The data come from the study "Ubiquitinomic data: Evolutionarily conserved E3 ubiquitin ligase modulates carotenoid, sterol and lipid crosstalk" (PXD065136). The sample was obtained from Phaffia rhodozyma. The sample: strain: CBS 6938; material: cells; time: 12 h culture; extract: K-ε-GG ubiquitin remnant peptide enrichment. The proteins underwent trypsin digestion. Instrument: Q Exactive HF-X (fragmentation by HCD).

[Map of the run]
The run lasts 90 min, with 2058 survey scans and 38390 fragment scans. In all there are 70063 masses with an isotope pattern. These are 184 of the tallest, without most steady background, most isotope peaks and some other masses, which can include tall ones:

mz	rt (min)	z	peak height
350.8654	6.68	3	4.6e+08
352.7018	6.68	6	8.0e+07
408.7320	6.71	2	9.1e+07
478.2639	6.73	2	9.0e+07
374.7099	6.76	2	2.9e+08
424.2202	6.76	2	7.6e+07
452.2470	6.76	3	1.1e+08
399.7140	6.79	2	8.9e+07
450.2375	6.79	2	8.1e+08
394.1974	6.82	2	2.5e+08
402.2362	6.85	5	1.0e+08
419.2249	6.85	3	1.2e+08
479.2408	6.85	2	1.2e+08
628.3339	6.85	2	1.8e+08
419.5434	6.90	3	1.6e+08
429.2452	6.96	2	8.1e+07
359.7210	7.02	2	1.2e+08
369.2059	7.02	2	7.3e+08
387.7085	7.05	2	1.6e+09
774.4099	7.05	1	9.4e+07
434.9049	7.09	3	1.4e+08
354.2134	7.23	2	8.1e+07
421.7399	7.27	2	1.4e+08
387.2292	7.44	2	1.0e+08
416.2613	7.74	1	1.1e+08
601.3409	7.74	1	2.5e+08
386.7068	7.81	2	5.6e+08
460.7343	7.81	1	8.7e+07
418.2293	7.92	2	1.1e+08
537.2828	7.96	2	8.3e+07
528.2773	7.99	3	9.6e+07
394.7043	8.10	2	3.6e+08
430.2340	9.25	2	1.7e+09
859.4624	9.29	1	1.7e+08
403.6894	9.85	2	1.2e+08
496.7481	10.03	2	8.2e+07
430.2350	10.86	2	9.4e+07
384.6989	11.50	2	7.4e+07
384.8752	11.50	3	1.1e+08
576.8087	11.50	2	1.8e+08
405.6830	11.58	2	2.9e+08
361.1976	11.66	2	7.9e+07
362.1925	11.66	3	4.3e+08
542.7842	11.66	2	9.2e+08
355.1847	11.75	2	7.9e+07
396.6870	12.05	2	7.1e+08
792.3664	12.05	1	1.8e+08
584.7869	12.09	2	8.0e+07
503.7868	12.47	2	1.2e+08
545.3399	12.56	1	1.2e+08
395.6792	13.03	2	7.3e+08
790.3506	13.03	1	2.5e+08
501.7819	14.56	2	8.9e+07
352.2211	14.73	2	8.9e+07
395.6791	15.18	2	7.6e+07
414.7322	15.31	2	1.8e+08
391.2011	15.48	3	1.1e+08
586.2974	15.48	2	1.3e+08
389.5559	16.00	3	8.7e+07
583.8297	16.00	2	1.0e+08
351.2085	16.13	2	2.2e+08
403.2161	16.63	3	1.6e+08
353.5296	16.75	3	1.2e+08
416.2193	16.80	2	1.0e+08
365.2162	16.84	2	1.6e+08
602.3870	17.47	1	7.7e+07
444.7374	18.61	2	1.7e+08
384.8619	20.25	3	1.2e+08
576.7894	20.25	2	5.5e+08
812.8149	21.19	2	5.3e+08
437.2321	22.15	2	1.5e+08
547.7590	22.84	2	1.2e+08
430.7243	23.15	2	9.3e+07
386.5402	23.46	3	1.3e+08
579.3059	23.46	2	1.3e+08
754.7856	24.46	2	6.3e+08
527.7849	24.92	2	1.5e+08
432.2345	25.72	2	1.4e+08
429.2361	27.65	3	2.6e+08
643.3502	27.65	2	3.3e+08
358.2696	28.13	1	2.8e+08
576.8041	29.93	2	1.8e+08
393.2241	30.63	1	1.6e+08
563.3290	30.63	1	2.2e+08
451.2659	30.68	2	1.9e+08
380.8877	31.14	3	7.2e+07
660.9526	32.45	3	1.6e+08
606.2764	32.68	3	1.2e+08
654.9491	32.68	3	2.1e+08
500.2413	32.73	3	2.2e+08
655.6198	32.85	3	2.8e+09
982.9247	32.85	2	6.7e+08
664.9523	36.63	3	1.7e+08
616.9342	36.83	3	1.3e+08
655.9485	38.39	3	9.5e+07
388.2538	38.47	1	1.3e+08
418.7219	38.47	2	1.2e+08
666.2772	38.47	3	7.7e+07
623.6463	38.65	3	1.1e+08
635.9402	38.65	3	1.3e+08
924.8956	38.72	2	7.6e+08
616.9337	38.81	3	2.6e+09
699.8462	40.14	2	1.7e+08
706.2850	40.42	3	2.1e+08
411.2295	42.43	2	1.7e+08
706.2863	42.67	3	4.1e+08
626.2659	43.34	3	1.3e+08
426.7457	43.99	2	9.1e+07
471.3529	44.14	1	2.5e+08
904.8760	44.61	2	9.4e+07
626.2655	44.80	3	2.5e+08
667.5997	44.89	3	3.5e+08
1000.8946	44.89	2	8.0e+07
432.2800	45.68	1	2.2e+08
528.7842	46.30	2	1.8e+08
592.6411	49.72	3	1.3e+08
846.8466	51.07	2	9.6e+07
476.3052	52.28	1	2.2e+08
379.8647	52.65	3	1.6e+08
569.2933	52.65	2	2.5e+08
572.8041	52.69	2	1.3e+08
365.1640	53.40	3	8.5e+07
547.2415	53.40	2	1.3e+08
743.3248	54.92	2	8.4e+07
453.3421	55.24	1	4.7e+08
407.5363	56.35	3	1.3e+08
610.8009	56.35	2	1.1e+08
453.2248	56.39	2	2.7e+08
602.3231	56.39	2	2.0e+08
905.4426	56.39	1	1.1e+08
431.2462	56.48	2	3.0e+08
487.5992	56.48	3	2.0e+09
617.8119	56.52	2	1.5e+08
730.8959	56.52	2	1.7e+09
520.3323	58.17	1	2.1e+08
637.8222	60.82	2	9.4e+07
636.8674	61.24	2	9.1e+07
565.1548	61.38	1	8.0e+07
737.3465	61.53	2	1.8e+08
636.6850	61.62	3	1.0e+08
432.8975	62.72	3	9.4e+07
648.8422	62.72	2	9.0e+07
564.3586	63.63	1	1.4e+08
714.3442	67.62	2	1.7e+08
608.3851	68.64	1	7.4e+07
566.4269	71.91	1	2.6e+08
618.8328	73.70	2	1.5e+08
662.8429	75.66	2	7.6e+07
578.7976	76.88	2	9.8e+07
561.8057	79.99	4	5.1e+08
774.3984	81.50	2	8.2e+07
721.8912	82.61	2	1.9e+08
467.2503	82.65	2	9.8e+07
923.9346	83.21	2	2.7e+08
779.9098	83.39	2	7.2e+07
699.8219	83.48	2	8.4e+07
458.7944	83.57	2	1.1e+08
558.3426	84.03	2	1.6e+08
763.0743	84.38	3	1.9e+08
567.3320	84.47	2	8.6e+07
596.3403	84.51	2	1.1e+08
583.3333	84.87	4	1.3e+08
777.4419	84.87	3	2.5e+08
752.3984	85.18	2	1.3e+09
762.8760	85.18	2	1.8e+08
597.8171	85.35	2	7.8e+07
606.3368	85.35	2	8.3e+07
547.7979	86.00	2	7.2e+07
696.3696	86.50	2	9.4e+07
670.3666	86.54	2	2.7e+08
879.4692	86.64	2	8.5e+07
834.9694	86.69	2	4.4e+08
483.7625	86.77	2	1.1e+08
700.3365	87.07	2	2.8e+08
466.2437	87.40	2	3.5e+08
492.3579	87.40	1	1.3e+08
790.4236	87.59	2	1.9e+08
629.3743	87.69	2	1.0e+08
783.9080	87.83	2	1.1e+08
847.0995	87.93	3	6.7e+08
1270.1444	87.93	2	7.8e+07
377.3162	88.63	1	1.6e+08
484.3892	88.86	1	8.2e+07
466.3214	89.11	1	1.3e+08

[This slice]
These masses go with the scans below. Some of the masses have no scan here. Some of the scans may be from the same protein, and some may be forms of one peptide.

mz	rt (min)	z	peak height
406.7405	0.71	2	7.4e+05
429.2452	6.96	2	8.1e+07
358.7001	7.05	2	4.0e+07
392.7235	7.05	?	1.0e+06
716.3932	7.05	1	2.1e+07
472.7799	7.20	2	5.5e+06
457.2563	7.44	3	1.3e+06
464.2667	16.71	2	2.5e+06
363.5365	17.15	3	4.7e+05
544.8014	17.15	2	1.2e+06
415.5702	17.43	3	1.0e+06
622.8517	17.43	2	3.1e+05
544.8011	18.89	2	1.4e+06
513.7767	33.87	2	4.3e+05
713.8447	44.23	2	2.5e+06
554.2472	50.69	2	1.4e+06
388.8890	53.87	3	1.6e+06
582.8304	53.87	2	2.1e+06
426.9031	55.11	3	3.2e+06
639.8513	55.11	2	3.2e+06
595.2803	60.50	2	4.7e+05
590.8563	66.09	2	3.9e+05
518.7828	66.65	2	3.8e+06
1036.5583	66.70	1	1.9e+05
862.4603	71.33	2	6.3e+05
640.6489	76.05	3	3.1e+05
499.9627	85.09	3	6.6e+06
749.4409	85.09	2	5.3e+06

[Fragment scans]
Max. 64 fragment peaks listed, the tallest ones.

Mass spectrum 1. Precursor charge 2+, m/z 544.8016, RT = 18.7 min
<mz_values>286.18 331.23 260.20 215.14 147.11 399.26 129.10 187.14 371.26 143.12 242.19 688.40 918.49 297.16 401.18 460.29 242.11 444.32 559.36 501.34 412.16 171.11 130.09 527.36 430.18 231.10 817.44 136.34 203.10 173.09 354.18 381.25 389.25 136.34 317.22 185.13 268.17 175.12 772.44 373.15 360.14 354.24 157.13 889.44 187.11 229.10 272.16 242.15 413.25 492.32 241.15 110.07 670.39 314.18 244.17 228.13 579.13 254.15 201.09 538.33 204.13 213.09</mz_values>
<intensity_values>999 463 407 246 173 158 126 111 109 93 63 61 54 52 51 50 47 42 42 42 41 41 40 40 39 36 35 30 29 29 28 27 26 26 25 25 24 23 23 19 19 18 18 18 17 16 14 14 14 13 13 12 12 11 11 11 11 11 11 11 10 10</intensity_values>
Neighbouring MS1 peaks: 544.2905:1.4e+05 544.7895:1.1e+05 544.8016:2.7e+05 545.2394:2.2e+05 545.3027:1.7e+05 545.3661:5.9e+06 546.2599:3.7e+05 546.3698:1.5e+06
Explained peaks:
y1 +K: 147.11
y2 +K(gg): 389.25
y3 +A: 460.29
y4 +V: 559.36
y5 +E: 688.40
y6 +E: 817.44
y7 +T: 918.49
b2 +GI: 171.11
b3 +T: 272.16
y1-H2O: 129.10
y1-NH3: 130.09
y5-H2O: 670.39
b3-H2O: 254.15
a2: 143.12
a3: 244.17
ID: GITEEVAK(gg)K, 0.99
From: Ribosome biogenesis protein RLP24 (A0A0F7SGX5, Phaffia rhodozyma)

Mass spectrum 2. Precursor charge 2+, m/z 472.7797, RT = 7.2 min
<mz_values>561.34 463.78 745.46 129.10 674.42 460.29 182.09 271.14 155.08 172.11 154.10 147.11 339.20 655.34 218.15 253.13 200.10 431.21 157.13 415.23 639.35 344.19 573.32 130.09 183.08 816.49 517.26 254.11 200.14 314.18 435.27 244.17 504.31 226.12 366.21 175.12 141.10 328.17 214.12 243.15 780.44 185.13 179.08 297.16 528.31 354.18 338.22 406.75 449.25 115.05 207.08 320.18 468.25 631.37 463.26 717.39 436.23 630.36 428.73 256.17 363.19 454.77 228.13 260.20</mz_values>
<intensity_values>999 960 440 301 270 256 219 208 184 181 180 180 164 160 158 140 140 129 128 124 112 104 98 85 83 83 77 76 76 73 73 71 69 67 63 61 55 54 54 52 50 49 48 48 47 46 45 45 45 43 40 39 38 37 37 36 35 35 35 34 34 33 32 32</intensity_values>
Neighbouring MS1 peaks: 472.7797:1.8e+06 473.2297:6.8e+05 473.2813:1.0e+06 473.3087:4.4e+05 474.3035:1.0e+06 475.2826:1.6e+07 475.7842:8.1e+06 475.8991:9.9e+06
Explained peaks:
y1 +K: 147.11
y2 +A: 218.15
y3 +K(gg): 460.29
y4 +T: 561.34
y5 +I: 674.42
y6 +A: 745.46
y7 +A: 816.49
b2 +QA: 200.10
b3 +A: 271.14
y1-H2O: 129.10
y1-NH3: 130.09
y2-H2O: 200.14
b2-H2O: 182.09
b2-NH3: 183.08
b3-H2O: 253.13
b3-NH3: 254.11
b4-H2O: 366.21
b5-NH3: 468.25
b7-H2O: 780.44
a2: 172.11
a3: 243.15
prec-H2O^2: 463.78
int AI-CO: 157.13
int AI: 185.13
int AAI: 256.17
int K(gg)A: 314.18
int TK(gg): 344.19
int TK(gg)A: 415.23
int AITK(gg): 528.31
ID: QAAITK(gg)AK, 0.99
From: Ribosome biogenesis protein RLP24 (A0A0F7SGX5, Phaffia rhodozyma)

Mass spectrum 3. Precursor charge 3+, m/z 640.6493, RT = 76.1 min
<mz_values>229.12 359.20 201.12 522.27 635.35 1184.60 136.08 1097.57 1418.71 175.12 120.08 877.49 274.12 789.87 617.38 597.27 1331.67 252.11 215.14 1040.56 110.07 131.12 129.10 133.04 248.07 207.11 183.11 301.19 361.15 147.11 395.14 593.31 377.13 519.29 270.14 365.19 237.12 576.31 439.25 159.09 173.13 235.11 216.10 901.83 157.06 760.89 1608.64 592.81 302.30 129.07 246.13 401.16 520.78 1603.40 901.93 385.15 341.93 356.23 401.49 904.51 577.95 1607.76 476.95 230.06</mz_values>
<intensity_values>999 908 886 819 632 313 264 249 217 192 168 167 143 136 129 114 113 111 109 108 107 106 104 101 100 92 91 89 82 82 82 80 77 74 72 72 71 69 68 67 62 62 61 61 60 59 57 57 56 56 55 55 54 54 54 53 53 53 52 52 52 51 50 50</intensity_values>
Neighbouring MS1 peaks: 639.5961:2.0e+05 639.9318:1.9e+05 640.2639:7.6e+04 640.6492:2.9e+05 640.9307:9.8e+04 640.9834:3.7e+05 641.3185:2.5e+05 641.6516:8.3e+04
Explained peaks:
y1 +R: 175.12
y3 +PS: 359.20
y4 +Y: 522.27
y5 +I: 635.35
y6 +K(gg): 877.49
y6^2: 439.25
y7 +Y: 1040.56
y7^2: 520.78
y8 +G: 1097.57
y9 +S: 1184.60
y9^2: 592.81
y10 +F: 1331.67
y11 +S: 1418.71
y12^2 +C(cam): 789.87
b2 +VE: 229.12
y14-H2O^2: 901.93
a2: 201.12
int SF-CO: 207.11
int C(cam)S-H2O: 230.06
int SF: 235.11
int IC(cam)-CO: 246.13
int C(cam)S: 248.07
int IC(cam): 274.12
int K(gg)I: 356.23
int IC(cam)S: 361.15
int C(cam)SF-H2O: 377.13
int C(cam)SF: 395.14
int YK(gg)I: 519.29
int GYK(gg)I: 576.31
immonium F: 120.08
immonium C(cam): 133.04
immonium Y: 136.08
y9^2+i: 593.31
ID: VEIC(cam)SFSGYK(gg)IYPSR, 0.99
From: Ribosome biogenesis protein RLP24 (A0A0F7SGX5, Phaffia rhodozyma)

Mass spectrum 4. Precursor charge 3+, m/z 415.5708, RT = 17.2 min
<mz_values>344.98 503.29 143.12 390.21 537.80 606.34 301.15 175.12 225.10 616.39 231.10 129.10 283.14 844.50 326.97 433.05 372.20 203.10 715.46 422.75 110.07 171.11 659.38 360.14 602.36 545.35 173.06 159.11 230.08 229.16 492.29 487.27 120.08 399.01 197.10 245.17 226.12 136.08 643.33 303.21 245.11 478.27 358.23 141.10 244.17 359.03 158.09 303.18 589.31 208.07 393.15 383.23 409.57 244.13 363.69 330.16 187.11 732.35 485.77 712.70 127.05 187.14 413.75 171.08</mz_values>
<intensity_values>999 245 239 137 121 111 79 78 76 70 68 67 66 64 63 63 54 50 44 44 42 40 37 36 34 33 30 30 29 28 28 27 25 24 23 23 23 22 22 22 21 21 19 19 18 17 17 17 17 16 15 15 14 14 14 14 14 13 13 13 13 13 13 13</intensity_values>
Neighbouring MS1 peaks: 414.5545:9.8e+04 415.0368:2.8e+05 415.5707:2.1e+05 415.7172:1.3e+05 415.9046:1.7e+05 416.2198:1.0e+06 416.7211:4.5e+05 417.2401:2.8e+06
Compared with scan 1, this peptide measures about 156.10 Da heavier. Shared peaks include that scan's b2. Moved by the same mass: scan 1's y1 to 303.21 (y2 here), y2 to 545.35 (y3 here), y3 to 616.39 (y4 here), y4 to 715.46 (y5 here), y5 to 844.50 (y6 here).
Explained peaks:
y1 +R: 175.12
y2 +K: 303.21
y3 +K(gg): 545.35
y4 +A: 616.39
y5 +V: 715.46
y5^2: 358.23
y6 +E: 844.50
y6^2: 422.75
y7^2 +E: 487.27
y8^2 +T: 537.80
b2 +GI: 171.11
y1-NH3: 158.09
y6-H2O^2: 413.75
y7-H2O^2: 478.27
a2: 143.12
a3: 244.17
prec-H2O^3: 409.57
int TEE: 360.14
ID: GITEEVAK(gg)KR, 0.95
From: Ribosome biogenesis protein RLP24 (A0A0F7SGX5, Phaffia rhodozyma)

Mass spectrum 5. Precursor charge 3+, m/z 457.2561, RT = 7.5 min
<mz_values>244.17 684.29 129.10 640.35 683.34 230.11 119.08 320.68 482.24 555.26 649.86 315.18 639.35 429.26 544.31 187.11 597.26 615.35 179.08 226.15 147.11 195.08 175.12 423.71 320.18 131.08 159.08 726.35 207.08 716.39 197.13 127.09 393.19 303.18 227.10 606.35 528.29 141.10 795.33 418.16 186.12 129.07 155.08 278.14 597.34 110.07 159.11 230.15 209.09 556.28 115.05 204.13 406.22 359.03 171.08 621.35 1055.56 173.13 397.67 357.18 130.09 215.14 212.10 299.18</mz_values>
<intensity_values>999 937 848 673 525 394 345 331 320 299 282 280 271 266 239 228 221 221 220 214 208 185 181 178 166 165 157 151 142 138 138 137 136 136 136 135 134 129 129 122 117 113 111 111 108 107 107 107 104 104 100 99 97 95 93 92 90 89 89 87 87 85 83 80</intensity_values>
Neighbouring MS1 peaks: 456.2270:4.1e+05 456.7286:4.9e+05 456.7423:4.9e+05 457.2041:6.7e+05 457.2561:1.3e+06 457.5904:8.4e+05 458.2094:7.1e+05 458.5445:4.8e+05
Explained peaks:
y1 +K: 147.11
y2 +P: 244.17
y5 +SNV: 544.31
y6 +A: 615.35
y7 +T: 716.39
y9^2 +PK(gg): 528.29
y10^2 +R: 606.35
y11^2 +S: 649.86
b2 +AS: 159.08
b3 +R: 315.18
y1-H2O: 129.10
y1-NH3: 130.09
y2-H2O: 226.15
a2: 131.08
int RPK(gg)T: 597.34
ID: ASRPK(gg)TASNVPK, 0.99
From: Ribosome biogenesis protein RLP24 (A0A0F7SGX5, Phaffia rhodozyma)

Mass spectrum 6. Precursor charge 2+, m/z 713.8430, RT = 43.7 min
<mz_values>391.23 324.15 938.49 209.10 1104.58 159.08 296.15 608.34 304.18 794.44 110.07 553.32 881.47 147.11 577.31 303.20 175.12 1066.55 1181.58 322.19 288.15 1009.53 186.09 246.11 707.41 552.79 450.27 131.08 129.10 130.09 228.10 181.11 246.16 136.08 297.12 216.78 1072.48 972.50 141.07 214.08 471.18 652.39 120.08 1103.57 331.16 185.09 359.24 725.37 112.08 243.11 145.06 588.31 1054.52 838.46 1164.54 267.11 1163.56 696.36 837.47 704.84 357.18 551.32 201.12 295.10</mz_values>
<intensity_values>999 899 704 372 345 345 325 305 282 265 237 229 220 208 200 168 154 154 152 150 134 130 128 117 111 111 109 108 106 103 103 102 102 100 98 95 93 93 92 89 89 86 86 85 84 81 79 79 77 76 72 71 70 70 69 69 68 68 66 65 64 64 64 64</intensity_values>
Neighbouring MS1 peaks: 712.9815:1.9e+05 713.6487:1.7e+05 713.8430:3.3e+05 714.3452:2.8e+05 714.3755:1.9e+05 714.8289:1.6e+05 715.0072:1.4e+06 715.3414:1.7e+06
Explained peaks: -
ID: no reliable match

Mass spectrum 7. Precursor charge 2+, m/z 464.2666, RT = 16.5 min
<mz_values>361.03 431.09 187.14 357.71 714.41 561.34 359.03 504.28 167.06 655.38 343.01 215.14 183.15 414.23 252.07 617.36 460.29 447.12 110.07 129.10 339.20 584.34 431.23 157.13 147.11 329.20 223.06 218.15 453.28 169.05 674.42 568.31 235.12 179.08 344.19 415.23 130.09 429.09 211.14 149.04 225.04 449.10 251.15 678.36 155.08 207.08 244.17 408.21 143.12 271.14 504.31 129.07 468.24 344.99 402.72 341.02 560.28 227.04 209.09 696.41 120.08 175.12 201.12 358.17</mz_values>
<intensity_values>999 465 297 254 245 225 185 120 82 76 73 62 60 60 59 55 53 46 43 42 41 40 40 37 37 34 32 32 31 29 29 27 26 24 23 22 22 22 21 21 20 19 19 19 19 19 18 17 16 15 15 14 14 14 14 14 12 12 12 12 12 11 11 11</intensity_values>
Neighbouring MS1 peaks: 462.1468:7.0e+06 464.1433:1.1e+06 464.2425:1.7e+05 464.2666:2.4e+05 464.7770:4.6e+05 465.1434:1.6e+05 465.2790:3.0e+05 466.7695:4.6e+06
Compared with scan 2, the neutral mass is about 17.03 Da lighter. The peaks in common include scan 2's y1, y2, y3, y4 and y5.
Explained peaks:
y1 +K: 147.11
y2 +A: 218.15
y3 +K(gg): 460.29
y4 +T: 561.34
y5 +I: 674.42
b5: 468.24
y1-H2O: 129.10
y1-NH3: 130.09
y2-NH3: 201.12
y5-NH3^2: 329.20
a2: 155.08
ID: (pyro)-QAAITK(gg)AK, 0.90
From: Ribosome biogenesis protein RLP24 (A0A0F7SGX5, Phaffia rhodozyma)

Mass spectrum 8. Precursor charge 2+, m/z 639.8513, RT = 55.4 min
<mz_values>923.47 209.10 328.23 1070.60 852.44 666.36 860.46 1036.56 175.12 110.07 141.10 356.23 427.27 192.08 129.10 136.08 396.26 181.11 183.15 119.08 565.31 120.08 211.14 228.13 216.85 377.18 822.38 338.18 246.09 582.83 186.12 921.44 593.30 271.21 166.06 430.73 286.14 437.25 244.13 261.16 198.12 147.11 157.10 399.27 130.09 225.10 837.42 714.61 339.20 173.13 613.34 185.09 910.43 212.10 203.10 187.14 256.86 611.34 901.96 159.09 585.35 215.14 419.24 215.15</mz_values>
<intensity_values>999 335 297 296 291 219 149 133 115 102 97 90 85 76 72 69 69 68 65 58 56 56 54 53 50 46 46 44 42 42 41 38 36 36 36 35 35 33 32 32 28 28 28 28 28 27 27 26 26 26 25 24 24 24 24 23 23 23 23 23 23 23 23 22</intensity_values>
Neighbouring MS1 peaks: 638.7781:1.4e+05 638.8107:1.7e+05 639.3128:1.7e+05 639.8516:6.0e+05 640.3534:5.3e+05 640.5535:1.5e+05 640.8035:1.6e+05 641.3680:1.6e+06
Explained peaks:
y1 +R: 175.12
y2 +Y: 338.18
y3 +V: 437.25
y4 +Q: 565.31
y5 +T: 666.36
y6 +W: 852.44
y7 +A: 923.47
y8 +I: 1036.56
b2 +K(gg)I: 356.23
b3 +A: 427.27
b4 +W: 613.34
y3-H2O: 419.24
b2-NH3: 339.20
a1: 215.15
a2: 328.23
a3: 399.27
a4: 585.35
int QV: 228.13
immonium Y: 136.08
immonium W: 159.09
ID: K(gg)IAWTQVYR, 0.99
From: Ribosome biogenesis protein RLP24 (A0A0F7SGX5, Phaffia rhodozyma)

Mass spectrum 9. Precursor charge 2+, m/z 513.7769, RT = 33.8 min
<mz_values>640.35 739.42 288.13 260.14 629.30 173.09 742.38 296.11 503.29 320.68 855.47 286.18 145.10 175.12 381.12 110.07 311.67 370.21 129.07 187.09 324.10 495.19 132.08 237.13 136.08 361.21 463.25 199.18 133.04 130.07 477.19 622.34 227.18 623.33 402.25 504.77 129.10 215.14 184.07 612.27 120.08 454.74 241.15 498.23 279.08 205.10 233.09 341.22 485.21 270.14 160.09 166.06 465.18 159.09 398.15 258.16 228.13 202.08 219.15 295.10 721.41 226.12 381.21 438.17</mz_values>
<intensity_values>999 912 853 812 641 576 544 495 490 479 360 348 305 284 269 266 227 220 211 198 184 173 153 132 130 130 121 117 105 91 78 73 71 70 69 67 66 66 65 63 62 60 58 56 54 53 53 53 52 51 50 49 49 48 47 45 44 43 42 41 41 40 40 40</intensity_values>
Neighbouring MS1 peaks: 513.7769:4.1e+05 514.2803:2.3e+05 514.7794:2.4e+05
Explained peaks:
y1 +R: 175.12
y3 +NL: 402.25
y4 +T: 503.29
y5 +H: 640.35
y5^2: 320.68
y6 +V: 739.42
y6^2: 370.21
y7^2 +W: 463.25
b2 +TW: 288.13
y5-H2O: 622.34
y5-NH3: 623.33
y5-H2O^2: 311.67
y6-H2O: 721.41
y6-H2O^2: 361.21
y7-NH3^2: 454.74
a2: 260.14
prec-H2O^2: 504.77
int NL: 228.13
int VH: 237.13
immonium H: 110.07
immonium W: 159.09
ID: TWVHTNLR, 0.99
From: Transcription factor domain, fungi (A0A0F7SQB0, Phaffia rhodozyma)

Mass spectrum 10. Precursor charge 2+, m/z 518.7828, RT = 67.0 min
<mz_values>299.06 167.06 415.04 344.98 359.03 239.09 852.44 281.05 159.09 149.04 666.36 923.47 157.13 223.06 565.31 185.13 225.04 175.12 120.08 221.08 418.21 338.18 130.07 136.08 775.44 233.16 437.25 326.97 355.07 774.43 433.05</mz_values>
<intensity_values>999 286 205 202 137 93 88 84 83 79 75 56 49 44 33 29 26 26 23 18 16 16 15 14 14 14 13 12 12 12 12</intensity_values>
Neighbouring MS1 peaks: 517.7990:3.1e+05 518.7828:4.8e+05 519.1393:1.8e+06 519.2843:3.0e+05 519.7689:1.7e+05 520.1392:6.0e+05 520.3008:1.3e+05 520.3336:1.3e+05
Relative to scan 8, this peptide measures about 242.14 Da lighter. Shared peaks include that scan's y1, y2, y3, y4, y5, y6 and y7. Moved by the same mass: that scan's b3 to 185.13 (b2 here).
Explained peaks:
y1 +R: 175.12
y2 +Y: 338.18
y3 +V: 437.25
y4 +Q: 565.31
y5 +T: 666.36
y6 +W: 852.44
y7 +A: 923.47
b2 +IA: 185.13
y6-NH3^2: 418.21
a2: 157.13
immonium Y: 136.08
immonium W: 159.09
ID: IAWTQVYR, 0.99
From: Ribosome biogenesis protein RLP24 (A0A0F7SGX5, Phaffia rhodozyma)

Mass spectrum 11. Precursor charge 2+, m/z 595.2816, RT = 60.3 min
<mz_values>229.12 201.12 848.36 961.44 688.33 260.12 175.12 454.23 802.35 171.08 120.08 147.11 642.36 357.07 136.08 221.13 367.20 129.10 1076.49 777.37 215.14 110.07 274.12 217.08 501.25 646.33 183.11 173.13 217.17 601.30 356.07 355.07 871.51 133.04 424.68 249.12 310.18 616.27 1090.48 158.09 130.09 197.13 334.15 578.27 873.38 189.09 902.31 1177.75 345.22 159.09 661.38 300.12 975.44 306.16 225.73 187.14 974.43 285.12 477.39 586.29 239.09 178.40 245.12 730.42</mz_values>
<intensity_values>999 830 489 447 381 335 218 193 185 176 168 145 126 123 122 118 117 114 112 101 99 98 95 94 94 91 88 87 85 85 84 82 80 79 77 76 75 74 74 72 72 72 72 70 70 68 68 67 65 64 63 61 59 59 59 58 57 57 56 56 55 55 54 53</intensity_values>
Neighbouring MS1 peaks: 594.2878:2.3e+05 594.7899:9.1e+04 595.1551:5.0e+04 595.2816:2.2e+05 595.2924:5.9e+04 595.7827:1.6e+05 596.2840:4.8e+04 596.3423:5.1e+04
Compared with scan 3, this peptide measures about 730.38 Da lighter. The peaks in common include that scan's b2. Shifted by that mass: that scan's y6 to 147.11 (y1 here), y7 to 310.18 (y2 here), y8 to 367.20 (y3 here), y9 to 454.23 (y4 here), y10 to 601.30 (y5 here).
Explained peaks:
y1 +K: 147.11
y2 +Y: 310.18
y3 +G: 367.20
y4 +S: 454.23
y5 +F: 601.30
y6 +S: 688.33
y7 +C(cam): 848.36
y7^2: 424.68
y8 +I: 961.44
y9 +E: 1090.48
b2 +VE: 229.12
y1-H2O: 129.10
y1-NH3: 130.09
a2: 201.12
int IC(cam): 274.12
immonium F: 120.08
immonium C(cam): 133.04
immonium Y: 136.08
ID: VEIC(cam)SFSGYK, 0.99
From: Ribosome biogenesis protein RLP24 (A0A0F7SGX5, Phaffia rhodozyma)

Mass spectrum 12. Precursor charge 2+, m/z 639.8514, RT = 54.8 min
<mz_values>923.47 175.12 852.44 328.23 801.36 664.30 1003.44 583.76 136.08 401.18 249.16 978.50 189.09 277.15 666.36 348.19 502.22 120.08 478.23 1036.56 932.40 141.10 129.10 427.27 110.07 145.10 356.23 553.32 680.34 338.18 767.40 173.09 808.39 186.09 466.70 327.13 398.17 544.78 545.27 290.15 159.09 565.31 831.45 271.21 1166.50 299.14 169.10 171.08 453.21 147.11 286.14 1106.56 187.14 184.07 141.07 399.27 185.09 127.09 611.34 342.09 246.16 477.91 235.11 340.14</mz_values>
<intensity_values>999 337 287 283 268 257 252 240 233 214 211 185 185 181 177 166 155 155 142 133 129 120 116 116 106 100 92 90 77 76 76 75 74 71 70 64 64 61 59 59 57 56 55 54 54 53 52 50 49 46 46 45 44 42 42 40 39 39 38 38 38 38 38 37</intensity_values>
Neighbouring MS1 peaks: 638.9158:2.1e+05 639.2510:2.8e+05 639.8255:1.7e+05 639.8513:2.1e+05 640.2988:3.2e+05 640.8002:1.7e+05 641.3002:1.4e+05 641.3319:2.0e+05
Same precursor as scan 8. Shared peaks include scan 8's b3, y1, y2, y4, y5, y6, y7 and y8.
Explained peaks:
y1 +R: 175.12
y2 +Y: 338.18
y4 +QV: 565.31
y5 +T: 666.36
y6 +W: 852.44
y7 +A: 923.47
y8 +I: 1036.56
b2 +K(gg)I: 356.23
b3 +A: 427.27
a2: 328.23
a3: 399.27
immonium Y: 136.08
immonium W: 159.09
ID: K(gg)IAWTQVYR, 0.99
From: Ribosome biogenesis protein RLP24 (A0A0F7SGX5, Phaffia rhodozyma)
Likely co-fragmented peptide: TAQGLQNLYDR/2 at m/z 639.83, with b2 173.09, y2 290.15, y3 453.21, y5 680.34, y6 808.39, y8 978.50, y9 1106.56

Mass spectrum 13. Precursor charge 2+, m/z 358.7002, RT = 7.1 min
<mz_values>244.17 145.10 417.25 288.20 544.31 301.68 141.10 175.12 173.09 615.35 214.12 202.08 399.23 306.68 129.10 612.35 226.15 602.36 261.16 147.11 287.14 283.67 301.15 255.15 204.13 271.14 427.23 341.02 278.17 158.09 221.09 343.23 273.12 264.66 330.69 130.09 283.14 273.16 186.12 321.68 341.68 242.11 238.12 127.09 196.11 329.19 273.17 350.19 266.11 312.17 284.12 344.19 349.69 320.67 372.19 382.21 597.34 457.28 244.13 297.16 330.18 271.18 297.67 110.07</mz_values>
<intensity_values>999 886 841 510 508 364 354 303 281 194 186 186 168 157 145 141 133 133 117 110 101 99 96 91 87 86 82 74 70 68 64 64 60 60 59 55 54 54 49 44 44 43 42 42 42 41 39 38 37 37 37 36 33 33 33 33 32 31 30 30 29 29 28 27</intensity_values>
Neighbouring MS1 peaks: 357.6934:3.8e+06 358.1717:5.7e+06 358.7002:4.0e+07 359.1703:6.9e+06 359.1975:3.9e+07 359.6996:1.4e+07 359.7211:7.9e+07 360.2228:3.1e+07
Relative to scan 5, the neutral mass is about 653.36 Da lighter. The peaks in common include that scan's y1, y2, y5 and y6.
Explained peaks:
y1 +K: 147.11
y2 +P: 244.17
y3 +V: 343.23
y4 +N: 457.28
y5 +S: 544.31
y6 +A: 615.35
b2 +TA: 173.09
y1-H2O: 129.10
y1-NH3: 130.09
y2-H2O: 226.15
y6-H2O: 597.34
b3-H2O: 242.11
a2: 145.10
prec-H2O^2: 349.69
int ASN: 273.12
int SNV-H2O: 283.14
int SNV: 301.15
int ASNV: 372.19
ID: TASNVPK, 0.99
From: Ribosome biogenesis protein RLP24 (A0A0F7SGX5, Phaffia rhodozyma)

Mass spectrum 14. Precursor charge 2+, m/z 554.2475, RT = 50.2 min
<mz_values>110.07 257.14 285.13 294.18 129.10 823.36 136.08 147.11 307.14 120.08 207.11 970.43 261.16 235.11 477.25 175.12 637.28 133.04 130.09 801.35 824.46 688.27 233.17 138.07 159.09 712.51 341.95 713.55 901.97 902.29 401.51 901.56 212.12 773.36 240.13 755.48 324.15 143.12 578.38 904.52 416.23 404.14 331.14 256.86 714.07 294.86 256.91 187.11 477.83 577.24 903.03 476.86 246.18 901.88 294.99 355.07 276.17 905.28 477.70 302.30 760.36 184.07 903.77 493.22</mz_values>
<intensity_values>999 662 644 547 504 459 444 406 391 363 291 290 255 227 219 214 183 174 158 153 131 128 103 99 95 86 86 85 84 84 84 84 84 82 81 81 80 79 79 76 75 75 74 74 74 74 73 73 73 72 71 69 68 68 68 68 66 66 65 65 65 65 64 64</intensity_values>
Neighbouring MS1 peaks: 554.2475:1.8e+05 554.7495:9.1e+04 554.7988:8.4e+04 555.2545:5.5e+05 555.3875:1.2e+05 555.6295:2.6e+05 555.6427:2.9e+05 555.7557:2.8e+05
Explained peaks:
y1 +K: 147.11
y2 +C(cam): 307.14
y4 +GL: 477.25
y5 +C(cam): 637.28
y6 +W: 823.36
y7 +F: 970.43
b2 +HF: 285.13
b5 +WC(cam)G: 688.27
b6 +L: 801.35
y1-H2O: 129.10
y1-NH3: 130.09
a2: 257.14
a6: 773.36
int C(cam)GL: 331.14
int WC(cam)G: 404.14
immonium H: 110.07
immonium F: 120.08
immonium C(cam): 133.04
immonium W: 159.09
ID: HFWC(cam)GLC(cam)K, 0.99
From: Uncharacterized conserved protein (A0A0F7SMM5, Phaffia rhodozyma)

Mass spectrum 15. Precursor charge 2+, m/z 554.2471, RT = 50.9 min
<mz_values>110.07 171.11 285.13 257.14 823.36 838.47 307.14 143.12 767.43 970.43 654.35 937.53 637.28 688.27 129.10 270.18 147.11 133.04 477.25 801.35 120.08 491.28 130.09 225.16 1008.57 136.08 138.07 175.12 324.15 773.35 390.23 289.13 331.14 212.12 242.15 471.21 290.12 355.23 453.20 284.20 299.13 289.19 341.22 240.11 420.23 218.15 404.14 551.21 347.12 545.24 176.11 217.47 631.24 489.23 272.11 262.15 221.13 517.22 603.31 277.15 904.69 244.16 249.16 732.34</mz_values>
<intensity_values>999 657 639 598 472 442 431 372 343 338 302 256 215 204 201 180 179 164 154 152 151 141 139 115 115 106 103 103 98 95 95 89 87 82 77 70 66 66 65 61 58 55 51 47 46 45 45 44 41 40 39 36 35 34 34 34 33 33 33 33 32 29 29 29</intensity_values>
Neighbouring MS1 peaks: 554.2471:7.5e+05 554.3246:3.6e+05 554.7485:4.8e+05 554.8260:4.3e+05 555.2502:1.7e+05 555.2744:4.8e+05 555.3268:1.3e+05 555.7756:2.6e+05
The same precursor as scan 14. The peaks in common include that scan's b5, b6, y1, y2, y4, y5, y6 and y7.
Explained peaks:
y1 +K: 147.11
y2 +C(cam): 307.14
y3 +L: 420.23
y4 +G: 477.25
y5 +C(cam): 637.28
y6 +W: 823.36
y7 +F: 970.43
b2 +HF: 285.13
b3 +W: 471.21
b4 +C(cam): 631.24
b5 +G: 688.27
b6 +L: 801.35
y1-H2O: 129.10
y1-NH3: 130.09
y2-H2O: 289.13
y2-NH3: 290.12
b3-H2O: 453.20
a2: 257.14
a6: 773.35
prec-H2O^2: 545.24
int C(cam)GL: 331.14
int WC(cam): 347.12
int WC(cam)G: 404.14
int WC(cam)GL: 517.22
int FWC(cam)G: 551.21
immonium H: 110.07
immonium F: 120.08
immonium C(cam): 133.04
ID: HFWC(cam)GLC(cam)K, 0.99
From: Uncharacterized conserved protein (A0A0F7SMM5, Phaffia rhodozyma)
Likely co-fragmented peptide: VAVALYTTAAK/2 at m/z 554.32, with b2 171.11, y2 218.15, b3 270.18, y3 289.19, b4 341.22, y4 390.23, y5 491.28, y6 654.35, y7 767.43, y8 838.47, y9 937.53, y10 1008.57

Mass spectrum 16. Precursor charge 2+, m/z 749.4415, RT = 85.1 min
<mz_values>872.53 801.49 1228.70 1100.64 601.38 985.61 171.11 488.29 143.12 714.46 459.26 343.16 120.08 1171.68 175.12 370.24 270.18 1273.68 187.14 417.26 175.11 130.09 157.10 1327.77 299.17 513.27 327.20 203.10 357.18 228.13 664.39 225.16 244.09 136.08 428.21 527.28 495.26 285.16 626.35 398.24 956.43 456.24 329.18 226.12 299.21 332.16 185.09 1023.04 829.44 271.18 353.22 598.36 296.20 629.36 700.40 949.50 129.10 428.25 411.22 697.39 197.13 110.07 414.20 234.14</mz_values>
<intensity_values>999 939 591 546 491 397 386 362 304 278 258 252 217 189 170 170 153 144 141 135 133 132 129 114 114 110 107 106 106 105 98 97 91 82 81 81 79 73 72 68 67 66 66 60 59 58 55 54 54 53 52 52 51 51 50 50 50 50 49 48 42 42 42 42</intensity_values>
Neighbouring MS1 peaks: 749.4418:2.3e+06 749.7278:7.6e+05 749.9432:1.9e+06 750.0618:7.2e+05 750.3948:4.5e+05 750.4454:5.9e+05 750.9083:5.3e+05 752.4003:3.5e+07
Explained peaks:
y1 +R: 175.12
y2 +K(gg): 417.26
y3 +A: 488.29
y4 +L: 601.38
y5 +I: 714.46
y6 +S: 801.49
y7 +A: 872.53
y8 +L: 985.61
y9 +D: 1100.64
y10 +A: 1171.68
y11 +G: 1228.70
y12 +V: 1327.77
y12^2: 664.39
b2 +GI: 171.11
b3 +V: 270.18
b4 +G: 327.20
b5 +A: 398.24
b6 +D: 513.27
b7 +L: 626.35
b8 +A: 697.39
b6-H2O: 495.26
a2: 143.12
a4: 299.21
a5: 370.24
int VG-CO: 129.10
int VG: 157.10
int VGA: 228.13
int GAD: 244.09
int VGAD: 343.16
int GADL: 357.18
ID: GIVGADLASILAK(gg)R, 0.99
From: Ribosome biogenesis protein RLP24 (A0A0F7SGX5, Phaffia rhodozyma)
Likely co-fragmented peptide: TTFSSLLSHPAYIEAGLPQSK/3 at m/z 749.73, with b2 203.10, y2 234.14, y4 459.26, y6 629.36, y7 700.40, y8 829.44, y12 1273.68

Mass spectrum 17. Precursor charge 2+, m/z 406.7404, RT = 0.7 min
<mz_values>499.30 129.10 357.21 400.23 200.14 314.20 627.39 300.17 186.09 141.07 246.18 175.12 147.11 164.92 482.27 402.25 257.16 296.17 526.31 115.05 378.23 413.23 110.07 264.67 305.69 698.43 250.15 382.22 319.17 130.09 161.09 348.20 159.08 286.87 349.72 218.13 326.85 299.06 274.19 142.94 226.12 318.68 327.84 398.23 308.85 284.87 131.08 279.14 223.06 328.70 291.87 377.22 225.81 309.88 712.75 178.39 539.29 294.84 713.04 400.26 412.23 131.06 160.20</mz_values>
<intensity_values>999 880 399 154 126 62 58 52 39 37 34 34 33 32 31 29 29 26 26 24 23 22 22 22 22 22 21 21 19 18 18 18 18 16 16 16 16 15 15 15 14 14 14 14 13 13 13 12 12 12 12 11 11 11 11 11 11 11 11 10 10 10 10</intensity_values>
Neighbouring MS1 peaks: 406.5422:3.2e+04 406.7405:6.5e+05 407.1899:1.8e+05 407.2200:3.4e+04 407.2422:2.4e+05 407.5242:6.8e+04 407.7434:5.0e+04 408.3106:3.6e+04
Explained peaks:
y2 +RV: 274.19
y3 +Q: 402.25
y4 +P: 499.30
y4^2: 250.15
y5 +K: 627.39
y5^2: 314.20
y6 +A: 698.43
y6^2: 349.72
y7^2 +G: 378.23
b2 +GG: 115.05
b3 +A: 186.09
b6 +KPQ: 539.29
b7^2 +R: 348.20
y2-NH3: 257.16
y4-NH3: 482.27
y5-NH3^2: 305.69
b4-H2O: 296.17
prec-NH3^2: 398.23
int PQR: 382.22
ID: GGAKPQRV, 0.99
From: Ribosome biogenesis protein RLP24 (A0A0F7SGX5, Phaffia rhodozyma)

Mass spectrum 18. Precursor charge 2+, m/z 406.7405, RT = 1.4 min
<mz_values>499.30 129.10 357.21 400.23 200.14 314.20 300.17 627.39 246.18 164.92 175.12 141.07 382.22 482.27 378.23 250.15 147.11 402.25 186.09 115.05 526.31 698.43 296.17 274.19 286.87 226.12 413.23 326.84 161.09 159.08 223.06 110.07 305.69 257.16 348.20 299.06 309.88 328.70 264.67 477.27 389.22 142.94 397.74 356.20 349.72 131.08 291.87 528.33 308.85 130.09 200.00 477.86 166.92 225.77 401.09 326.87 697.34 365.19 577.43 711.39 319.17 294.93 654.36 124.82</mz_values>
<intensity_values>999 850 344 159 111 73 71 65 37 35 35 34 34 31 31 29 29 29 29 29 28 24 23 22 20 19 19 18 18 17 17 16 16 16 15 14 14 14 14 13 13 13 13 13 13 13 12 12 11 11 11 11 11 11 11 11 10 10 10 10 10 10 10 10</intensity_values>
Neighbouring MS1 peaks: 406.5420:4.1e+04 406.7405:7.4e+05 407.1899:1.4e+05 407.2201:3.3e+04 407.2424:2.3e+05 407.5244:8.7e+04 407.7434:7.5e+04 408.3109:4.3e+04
Same precursor as scan 17. Shared peaks include scan 17's y3, y4, y4^2, y5, y5^2, y6, y6^2 and y7^2.
Explained peaks:
y2 +RV: 274.19
y3 +Q: 402.25
y4 +P: 499.30
y4^2: 250.15
y5 +K: 627.39
y5^2: 314.20
y6 +A: 698.43
y6^2: 349.72
y7^2 +G: 378.23
b2 +GG: 115.05
b3 +A: 186.09
b7^2: 348.20
y2-NH3: 257.16
y4-NH3: 482.27
y5-NH3^2: 305.69
b4-H2O: 296.17
prec-H2O^2: 397.74
int PQR: 382.22
ID: GGAKPQRV, 0.99
From: Ribosome biogenesis protein RLP24 (A0A0F7SGX5, Phaffia rhodozyma)

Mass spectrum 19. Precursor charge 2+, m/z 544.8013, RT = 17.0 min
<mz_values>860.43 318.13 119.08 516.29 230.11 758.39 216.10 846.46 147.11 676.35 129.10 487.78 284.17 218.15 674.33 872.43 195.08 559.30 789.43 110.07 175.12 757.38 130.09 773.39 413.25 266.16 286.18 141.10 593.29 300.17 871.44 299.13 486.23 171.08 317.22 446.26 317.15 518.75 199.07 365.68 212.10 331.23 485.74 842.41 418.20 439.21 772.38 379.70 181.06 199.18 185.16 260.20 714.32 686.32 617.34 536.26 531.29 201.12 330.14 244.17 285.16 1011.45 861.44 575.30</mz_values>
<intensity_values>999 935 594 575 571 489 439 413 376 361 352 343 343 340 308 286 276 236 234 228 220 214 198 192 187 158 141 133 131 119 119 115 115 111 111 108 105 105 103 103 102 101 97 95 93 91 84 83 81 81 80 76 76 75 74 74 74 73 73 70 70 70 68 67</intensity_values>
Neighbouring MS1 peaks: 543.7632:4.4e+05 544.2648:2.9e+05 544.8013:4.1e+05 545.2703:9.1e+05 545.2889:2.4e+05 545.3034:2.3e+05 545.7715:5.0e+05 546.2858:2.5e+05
Explained peaks:
y1 +K: 147.11
y2 +A: 218.15
y3 +V: 317.22
y4 +E: 446.26
y5 +E: 575.30
y6 +T: 676.35
y7 +I: 789.43
y8 +G: 846.46
b2 +K(gg)G: 300.17
b3 +I: 413.25
b6 +TEE: 772.38
y1-H2O: 129.10
y1-NH3: 130.09
y2-NH3: 201.12
ID: K(gg)GITEEVAK, 0.99
From: Ribosome biogenesis protein RLP24 (A0A0F7SGX5, Phaffia rhodozyma)
Likely co-fragmented peptide: SQNPELAGDR/2 at m/z 543.76, with y1 175.12, b2 216.10, b3 330.14, y4 418.20, y5 531.29, y7 757.38

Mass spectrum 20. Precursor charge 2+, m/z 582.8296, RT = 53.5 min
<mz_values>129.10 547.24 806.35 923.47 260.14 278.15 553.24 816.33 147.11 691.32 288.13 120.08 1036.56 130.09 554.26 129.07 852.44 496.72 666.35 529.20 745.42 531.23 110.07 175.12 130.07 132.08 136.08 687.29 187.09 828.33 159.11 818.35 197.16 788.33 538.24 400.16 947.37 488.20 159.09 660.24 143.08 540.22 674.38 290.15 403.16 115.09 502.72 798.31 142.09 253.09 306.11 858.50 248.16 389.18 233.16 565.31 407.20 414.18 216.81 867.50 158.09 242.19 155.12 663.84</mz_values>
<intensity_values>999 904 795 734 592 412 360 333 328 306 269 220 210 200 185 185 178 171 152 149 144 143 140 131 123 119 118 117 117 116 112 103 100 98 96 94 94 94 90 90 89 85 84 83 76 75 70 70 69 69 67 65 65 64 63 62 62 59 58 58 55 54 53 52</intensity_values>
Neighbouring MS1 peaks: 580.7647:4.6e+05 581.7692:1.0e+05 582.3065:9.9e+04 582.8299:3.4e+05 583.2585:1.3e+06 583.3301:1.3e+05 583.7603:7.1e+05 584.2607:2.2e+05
Against scan 8, this peptide measures about 114.04 Da lighter. The peaks in common include scan 8's y1, y4, y5, y6, y7 and y8. Shifted by that mass: that scan's b2 to 242.19.
Explained peaks:
y1 +R: 175.12
y4 +QVY: 565.31
y5 +T: 666.35
y6 +W: 852.44
y7 +A: 923.47
y8 +I: 1036.56
b2 +KI: 242.19
y1-NH3: 158.09
immonium Y: 136.08
immonium W: 159.09
ID: KIAWTQVYR, 0.99
From: Ribosome biogenesis protein RLP24 (A0A0F7SGX5, Phaffia rhodozyma)
Likely co-fragmented peptide: TGM(ox)LADASIIR/2 at m/z 582.31, with b3 306.11, y6 674.38, y7 745.42, y8 858.50

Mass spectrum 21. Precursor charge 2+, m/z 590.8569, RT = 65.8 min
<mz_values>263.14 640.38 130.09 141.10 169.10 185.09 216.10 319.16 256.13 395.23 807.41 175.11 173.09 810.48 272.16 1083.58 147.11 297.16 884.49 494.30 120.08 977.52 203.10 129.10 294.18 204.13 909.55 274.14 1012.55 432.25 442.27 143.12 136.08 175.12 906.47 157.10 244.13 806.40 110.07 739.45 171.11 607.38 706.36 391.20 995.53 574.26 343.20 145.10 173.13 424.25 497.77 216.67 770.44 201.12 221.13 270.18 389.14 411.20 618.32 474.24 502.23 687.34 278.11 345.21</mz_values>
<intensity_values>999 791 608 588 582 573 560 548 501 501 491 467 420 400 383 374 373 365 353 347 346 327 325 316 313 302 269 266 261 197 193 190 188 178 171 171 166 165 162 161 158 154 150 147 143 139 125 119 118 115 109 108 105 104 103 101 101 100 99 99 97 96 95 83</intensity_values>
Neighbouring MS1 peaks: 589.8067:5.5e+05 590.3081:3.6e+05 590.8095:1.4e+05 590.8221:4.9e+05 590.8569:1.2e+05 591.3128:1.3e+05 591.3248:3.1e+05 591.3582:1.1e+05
Explained peaks:
y1 +R: 175.12
y6: 640.38
y7 +V: 739.45
y8 +A: 810.48
b2 +TA: 173.09
b3 +V: 272.16
b5 +VA: 442.27
b5-H2O: 424.25
a2: 145.10
ID: TAVVAVPALSPR, 0.99
From: Uncharacterized conserved protein (A0A0F7SJH1, Phaffia rhodozyma)
Likely co-fragmented peptide: PAQNYIVTFK/2 at m/z 590.82, with y1 147.11, b2 169.10, y2 294.18, b3 297.16, y3 395.23, b4 411.20, y4 494.30, y5 607.38, b6 687.34, y6 770.44, y7 884.49, y8 1012.55, y9 1083.58

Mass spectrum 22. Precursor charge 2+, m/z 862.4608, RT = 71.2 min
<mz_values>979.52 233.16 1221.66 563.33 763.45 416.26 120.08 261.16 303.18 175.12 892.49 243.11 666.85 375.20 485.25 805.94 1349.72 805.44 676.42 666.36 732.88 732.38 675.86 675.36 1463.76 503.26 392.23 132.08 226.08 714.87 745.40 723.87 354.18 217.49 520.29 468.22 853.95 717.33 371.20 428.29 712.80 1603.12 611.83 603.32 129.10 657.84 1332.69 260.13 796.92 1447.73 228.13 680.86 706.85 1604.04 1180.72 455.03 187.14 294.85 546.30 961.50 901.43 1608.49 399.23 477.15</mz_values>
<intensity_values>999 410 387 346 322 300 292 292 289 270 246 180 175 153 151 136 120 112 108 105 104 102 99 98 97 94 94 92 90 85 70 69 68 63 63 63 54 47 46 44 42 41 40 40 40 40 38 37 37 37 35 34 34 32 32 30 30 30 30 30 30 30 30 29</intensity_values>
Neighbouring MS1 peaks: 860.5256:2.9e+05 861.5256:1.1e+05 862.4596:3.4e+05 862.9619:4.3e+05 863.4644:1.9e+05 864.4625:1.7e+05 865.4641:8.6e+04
Explained peaks:
y1 +R: 175.12
y2 +Q: 303.18
y3 +L: 416.26
y4 +F: 563.33
y5 +L: 676.42
y6 +S: 763.45
y7 +E: 892.49
y8 +S: 979.52
y9 +K(gg): 1221.66
y10 +Q: 1349.72
y10^2: 675.36
y11 +N: 1463.76
y11^2: 732.38
b2 +FL: 261.16
b3 +N: 375.20
b4 +Q: 503.26
b5 +K(gg): 745.40
y3-NH3: 399.23
y4-NH3: 546.30
y10-NH3: 1332.69
y10-H2O^2: 666.36
y10-NH3^2: 666.85
y11-NH3^2: 723.87
b4-H2O: 485.25
a2: 233.16
prec-NH3^2: 853.95
int LN: 228.13
int NQ: 243.11
int QK(gg): 371.20
immonium F: 120.08
y10^2+i: 675.86
y11^2+i: 732.88
ID: FLNQK(gg)SESLFLQR, 0.99
From: Ribosome biogenesis protein RLP24 (A0A0F7SGX5, Phaffia rhodozyma)

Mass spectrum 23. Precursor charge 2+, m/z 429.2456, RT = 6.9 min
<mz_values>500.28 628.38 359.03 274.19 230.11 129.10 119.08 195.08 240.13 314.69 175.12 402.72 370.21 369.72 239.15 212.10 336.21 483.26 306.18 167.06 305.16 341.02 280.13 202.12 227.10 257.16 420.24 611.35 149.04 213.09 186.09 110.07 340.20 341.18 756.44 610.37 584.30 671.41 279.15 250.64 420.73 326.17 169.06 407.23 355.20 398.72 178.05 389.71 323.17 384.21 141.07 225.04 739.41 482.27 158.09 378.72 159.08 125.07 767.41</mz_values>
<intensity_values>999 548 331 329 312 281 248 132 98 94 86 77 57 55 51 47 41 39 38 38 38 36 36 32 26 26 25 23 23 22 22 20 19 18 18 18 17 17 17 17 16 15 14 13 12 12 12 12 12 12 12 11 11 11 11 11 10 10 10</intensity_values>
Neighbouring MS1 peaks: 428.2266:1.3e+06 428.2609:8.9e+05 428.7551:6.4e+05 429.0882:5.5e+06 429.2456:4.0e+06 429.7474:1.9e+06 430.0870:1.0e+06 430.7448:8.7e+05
Explained peaks:
y1 +R: 175.12
y2 +V: 274.19
y4 +PE: 500.28
y4^2: 250.64
y5 +K: 628.38
y5^2: 314.69
y6 +Q: 756.44
y6^2: 378.72
b2 +TQ: 230.11
b5 +KPE: 584.30
y1-NH3: 158.09
y2-NH3: 257.16
y4-H2O: 482.27
y4-NH3: 483.26
y5-H2O: 610.37
y5-NH3: 611.35
y5-NH3^2: 306.18
y6-NH3: 739.41
y6-H2O^2: 369.72
y6-NH3^2: 370.21
b2-H2O: 212.10
b2-NH3: 213.09
b3-H2O: 340.20
b3-NH3: 341.18
a2: 202.12
prec-H2O^2: 420.24
prec-NH3^2: 420.73
int PE: 227.10
int PEV: 326.17
int KPE: 355.20
ID: TQKPEVR, 0.99
From: Ribosome biogenesis protein RLP24 (A0A0F7SGX5, Phaffia rhodozyma)

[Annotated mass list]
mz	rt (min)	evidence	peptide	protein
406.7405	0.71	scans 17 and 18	GGAKPQRV	Ribosome biogenesis protein RLP24 (A0A0F7SGX5)
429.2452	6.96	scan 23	TQKPEVR	Ribosome biogenesis protein RLP24 (A0A0F7SGX5)
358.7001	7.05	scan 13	TASNVPK	Ribosome biogenesis protein RLP24 (A0A0F7SGX5)
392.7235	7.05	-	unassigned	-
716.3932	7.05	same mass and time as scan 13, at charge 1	TASNVPK	Ribosome biogenesis protein RLP24 (A0A0F7SGX5)
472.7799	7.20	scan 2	QAAITK(gg)AK	Ribosome biogenesis protein RLP24 (A0A0F7SGX5)
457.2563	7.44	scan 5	ASRPK(gg)TASNVPK	Ribosome biogenesis protein RLP24 (A0A0F7SGX5)
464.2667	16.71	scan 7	(pyro)-QAAITK(gg)AK	Ribosome biogenesis protein RLP24 (A0A0F7SGX5)
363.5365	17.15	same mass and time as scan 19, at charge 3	K(gg)GITEEVAK	Ribosome biogenesis protein RLP24 (A0A0F7SGX5)
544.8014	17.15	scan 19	K(gg)GITEEVAK	Ribosome biogenesis protein RLP24 (A0A0F7SGX5)
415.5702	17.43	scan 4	GITEEVAK(gg)KR	Ribosome biogenesis protein RLP24 (A0A0F7SGX5)
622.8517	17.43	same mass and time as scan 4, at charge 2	GITEEVAK(gg)KR	Ribosome biogenesis protein RLP24 (A0A0F7SGX5)
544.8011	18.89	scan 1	GITEEVAK(gg)K	Ribosome biogenesis protein RLP24 (A0A0F7SGX5)
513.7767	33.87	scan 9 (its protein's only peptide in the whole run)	TWVHTNLR	Transcription factor domain, fungi (A0A0F7SQB0) (rests on one peptide)
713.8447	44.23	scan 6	unassigned	-
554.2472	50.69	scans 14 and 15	HFWC(cam)GLC(cam)K	Uncharacterized conserved protein (A0A0F7SMM5)
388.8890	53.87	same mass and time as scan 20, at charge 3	KIAWTQVYR	Ribosome biogenesis protein RLP24 (A0A0F7SGX5)
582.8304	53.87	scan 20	KIAWTQVYR	Ribosome biogenesis protein RLP24 (A0A0F7SGX5)
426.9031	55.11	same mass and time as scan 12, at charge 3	K(gg)IAWTQVYR	Ribosome biogenesis protein RLP24 (A0A0F7SGX5)
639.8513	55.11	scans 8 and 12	K(gg)IAWTQVYR	Ribosome biogenesis protein RLP24 (A0A0F7SGX5)
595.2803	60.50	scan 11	VEIC(cam)SFSGYK	Ribosome biogenesis protein RLP24 (A0A0F7SGX5)
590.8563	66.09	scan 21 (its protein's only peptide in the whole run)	TAVVAVPALSPR	Uncharacterized conserved protein (A0A0F7SJH1) (rests on one peptide)
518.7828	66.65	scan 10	IAWTQVYR	Ribosome biogenesis protein RLP24 (A0A0F7SGX5)
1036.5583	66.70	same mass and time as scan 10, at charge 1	IAWTQVYR	Ribosome biogenesis protein RLP24 (A0A0F7SGX5)
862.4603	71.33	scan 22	FLNQK(gg)SESLFLQR	Ribosome biogenesis protein RLP24 (A0A0F7SGX5)
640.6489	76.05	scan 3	VEIC(cam)SFSGYK(gg)IYPSR	Ribosome biogenesis protein RLP24 (A0A0F7SGX5)
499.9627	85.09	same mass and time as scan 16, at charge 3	GIVGADLASILAK(gg)R	Ribosome biogenesis protein RLP24 (A0A0F7SGX5)
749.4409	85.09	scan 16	GIVGADLASILAK(gg)R	Ribosome biogenesis protein RLP24 (A0A0F7SGX5)

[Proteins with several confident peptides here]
- Scans 1, 2, 3, 4, 5, 7, 8, 10, 11, 12, 13, 16, 17, 18, 19, 20, 22 and 23: 14 peptides of Ribosome biogenesis protein RLP24 (A0A0F7SGX5, Phaffia rhodozyma). These scans cover residues 3-17, 31-43, 48-56, 61-71, 81-101, 106-113, 120-131 and 139-146 of its 146 residues.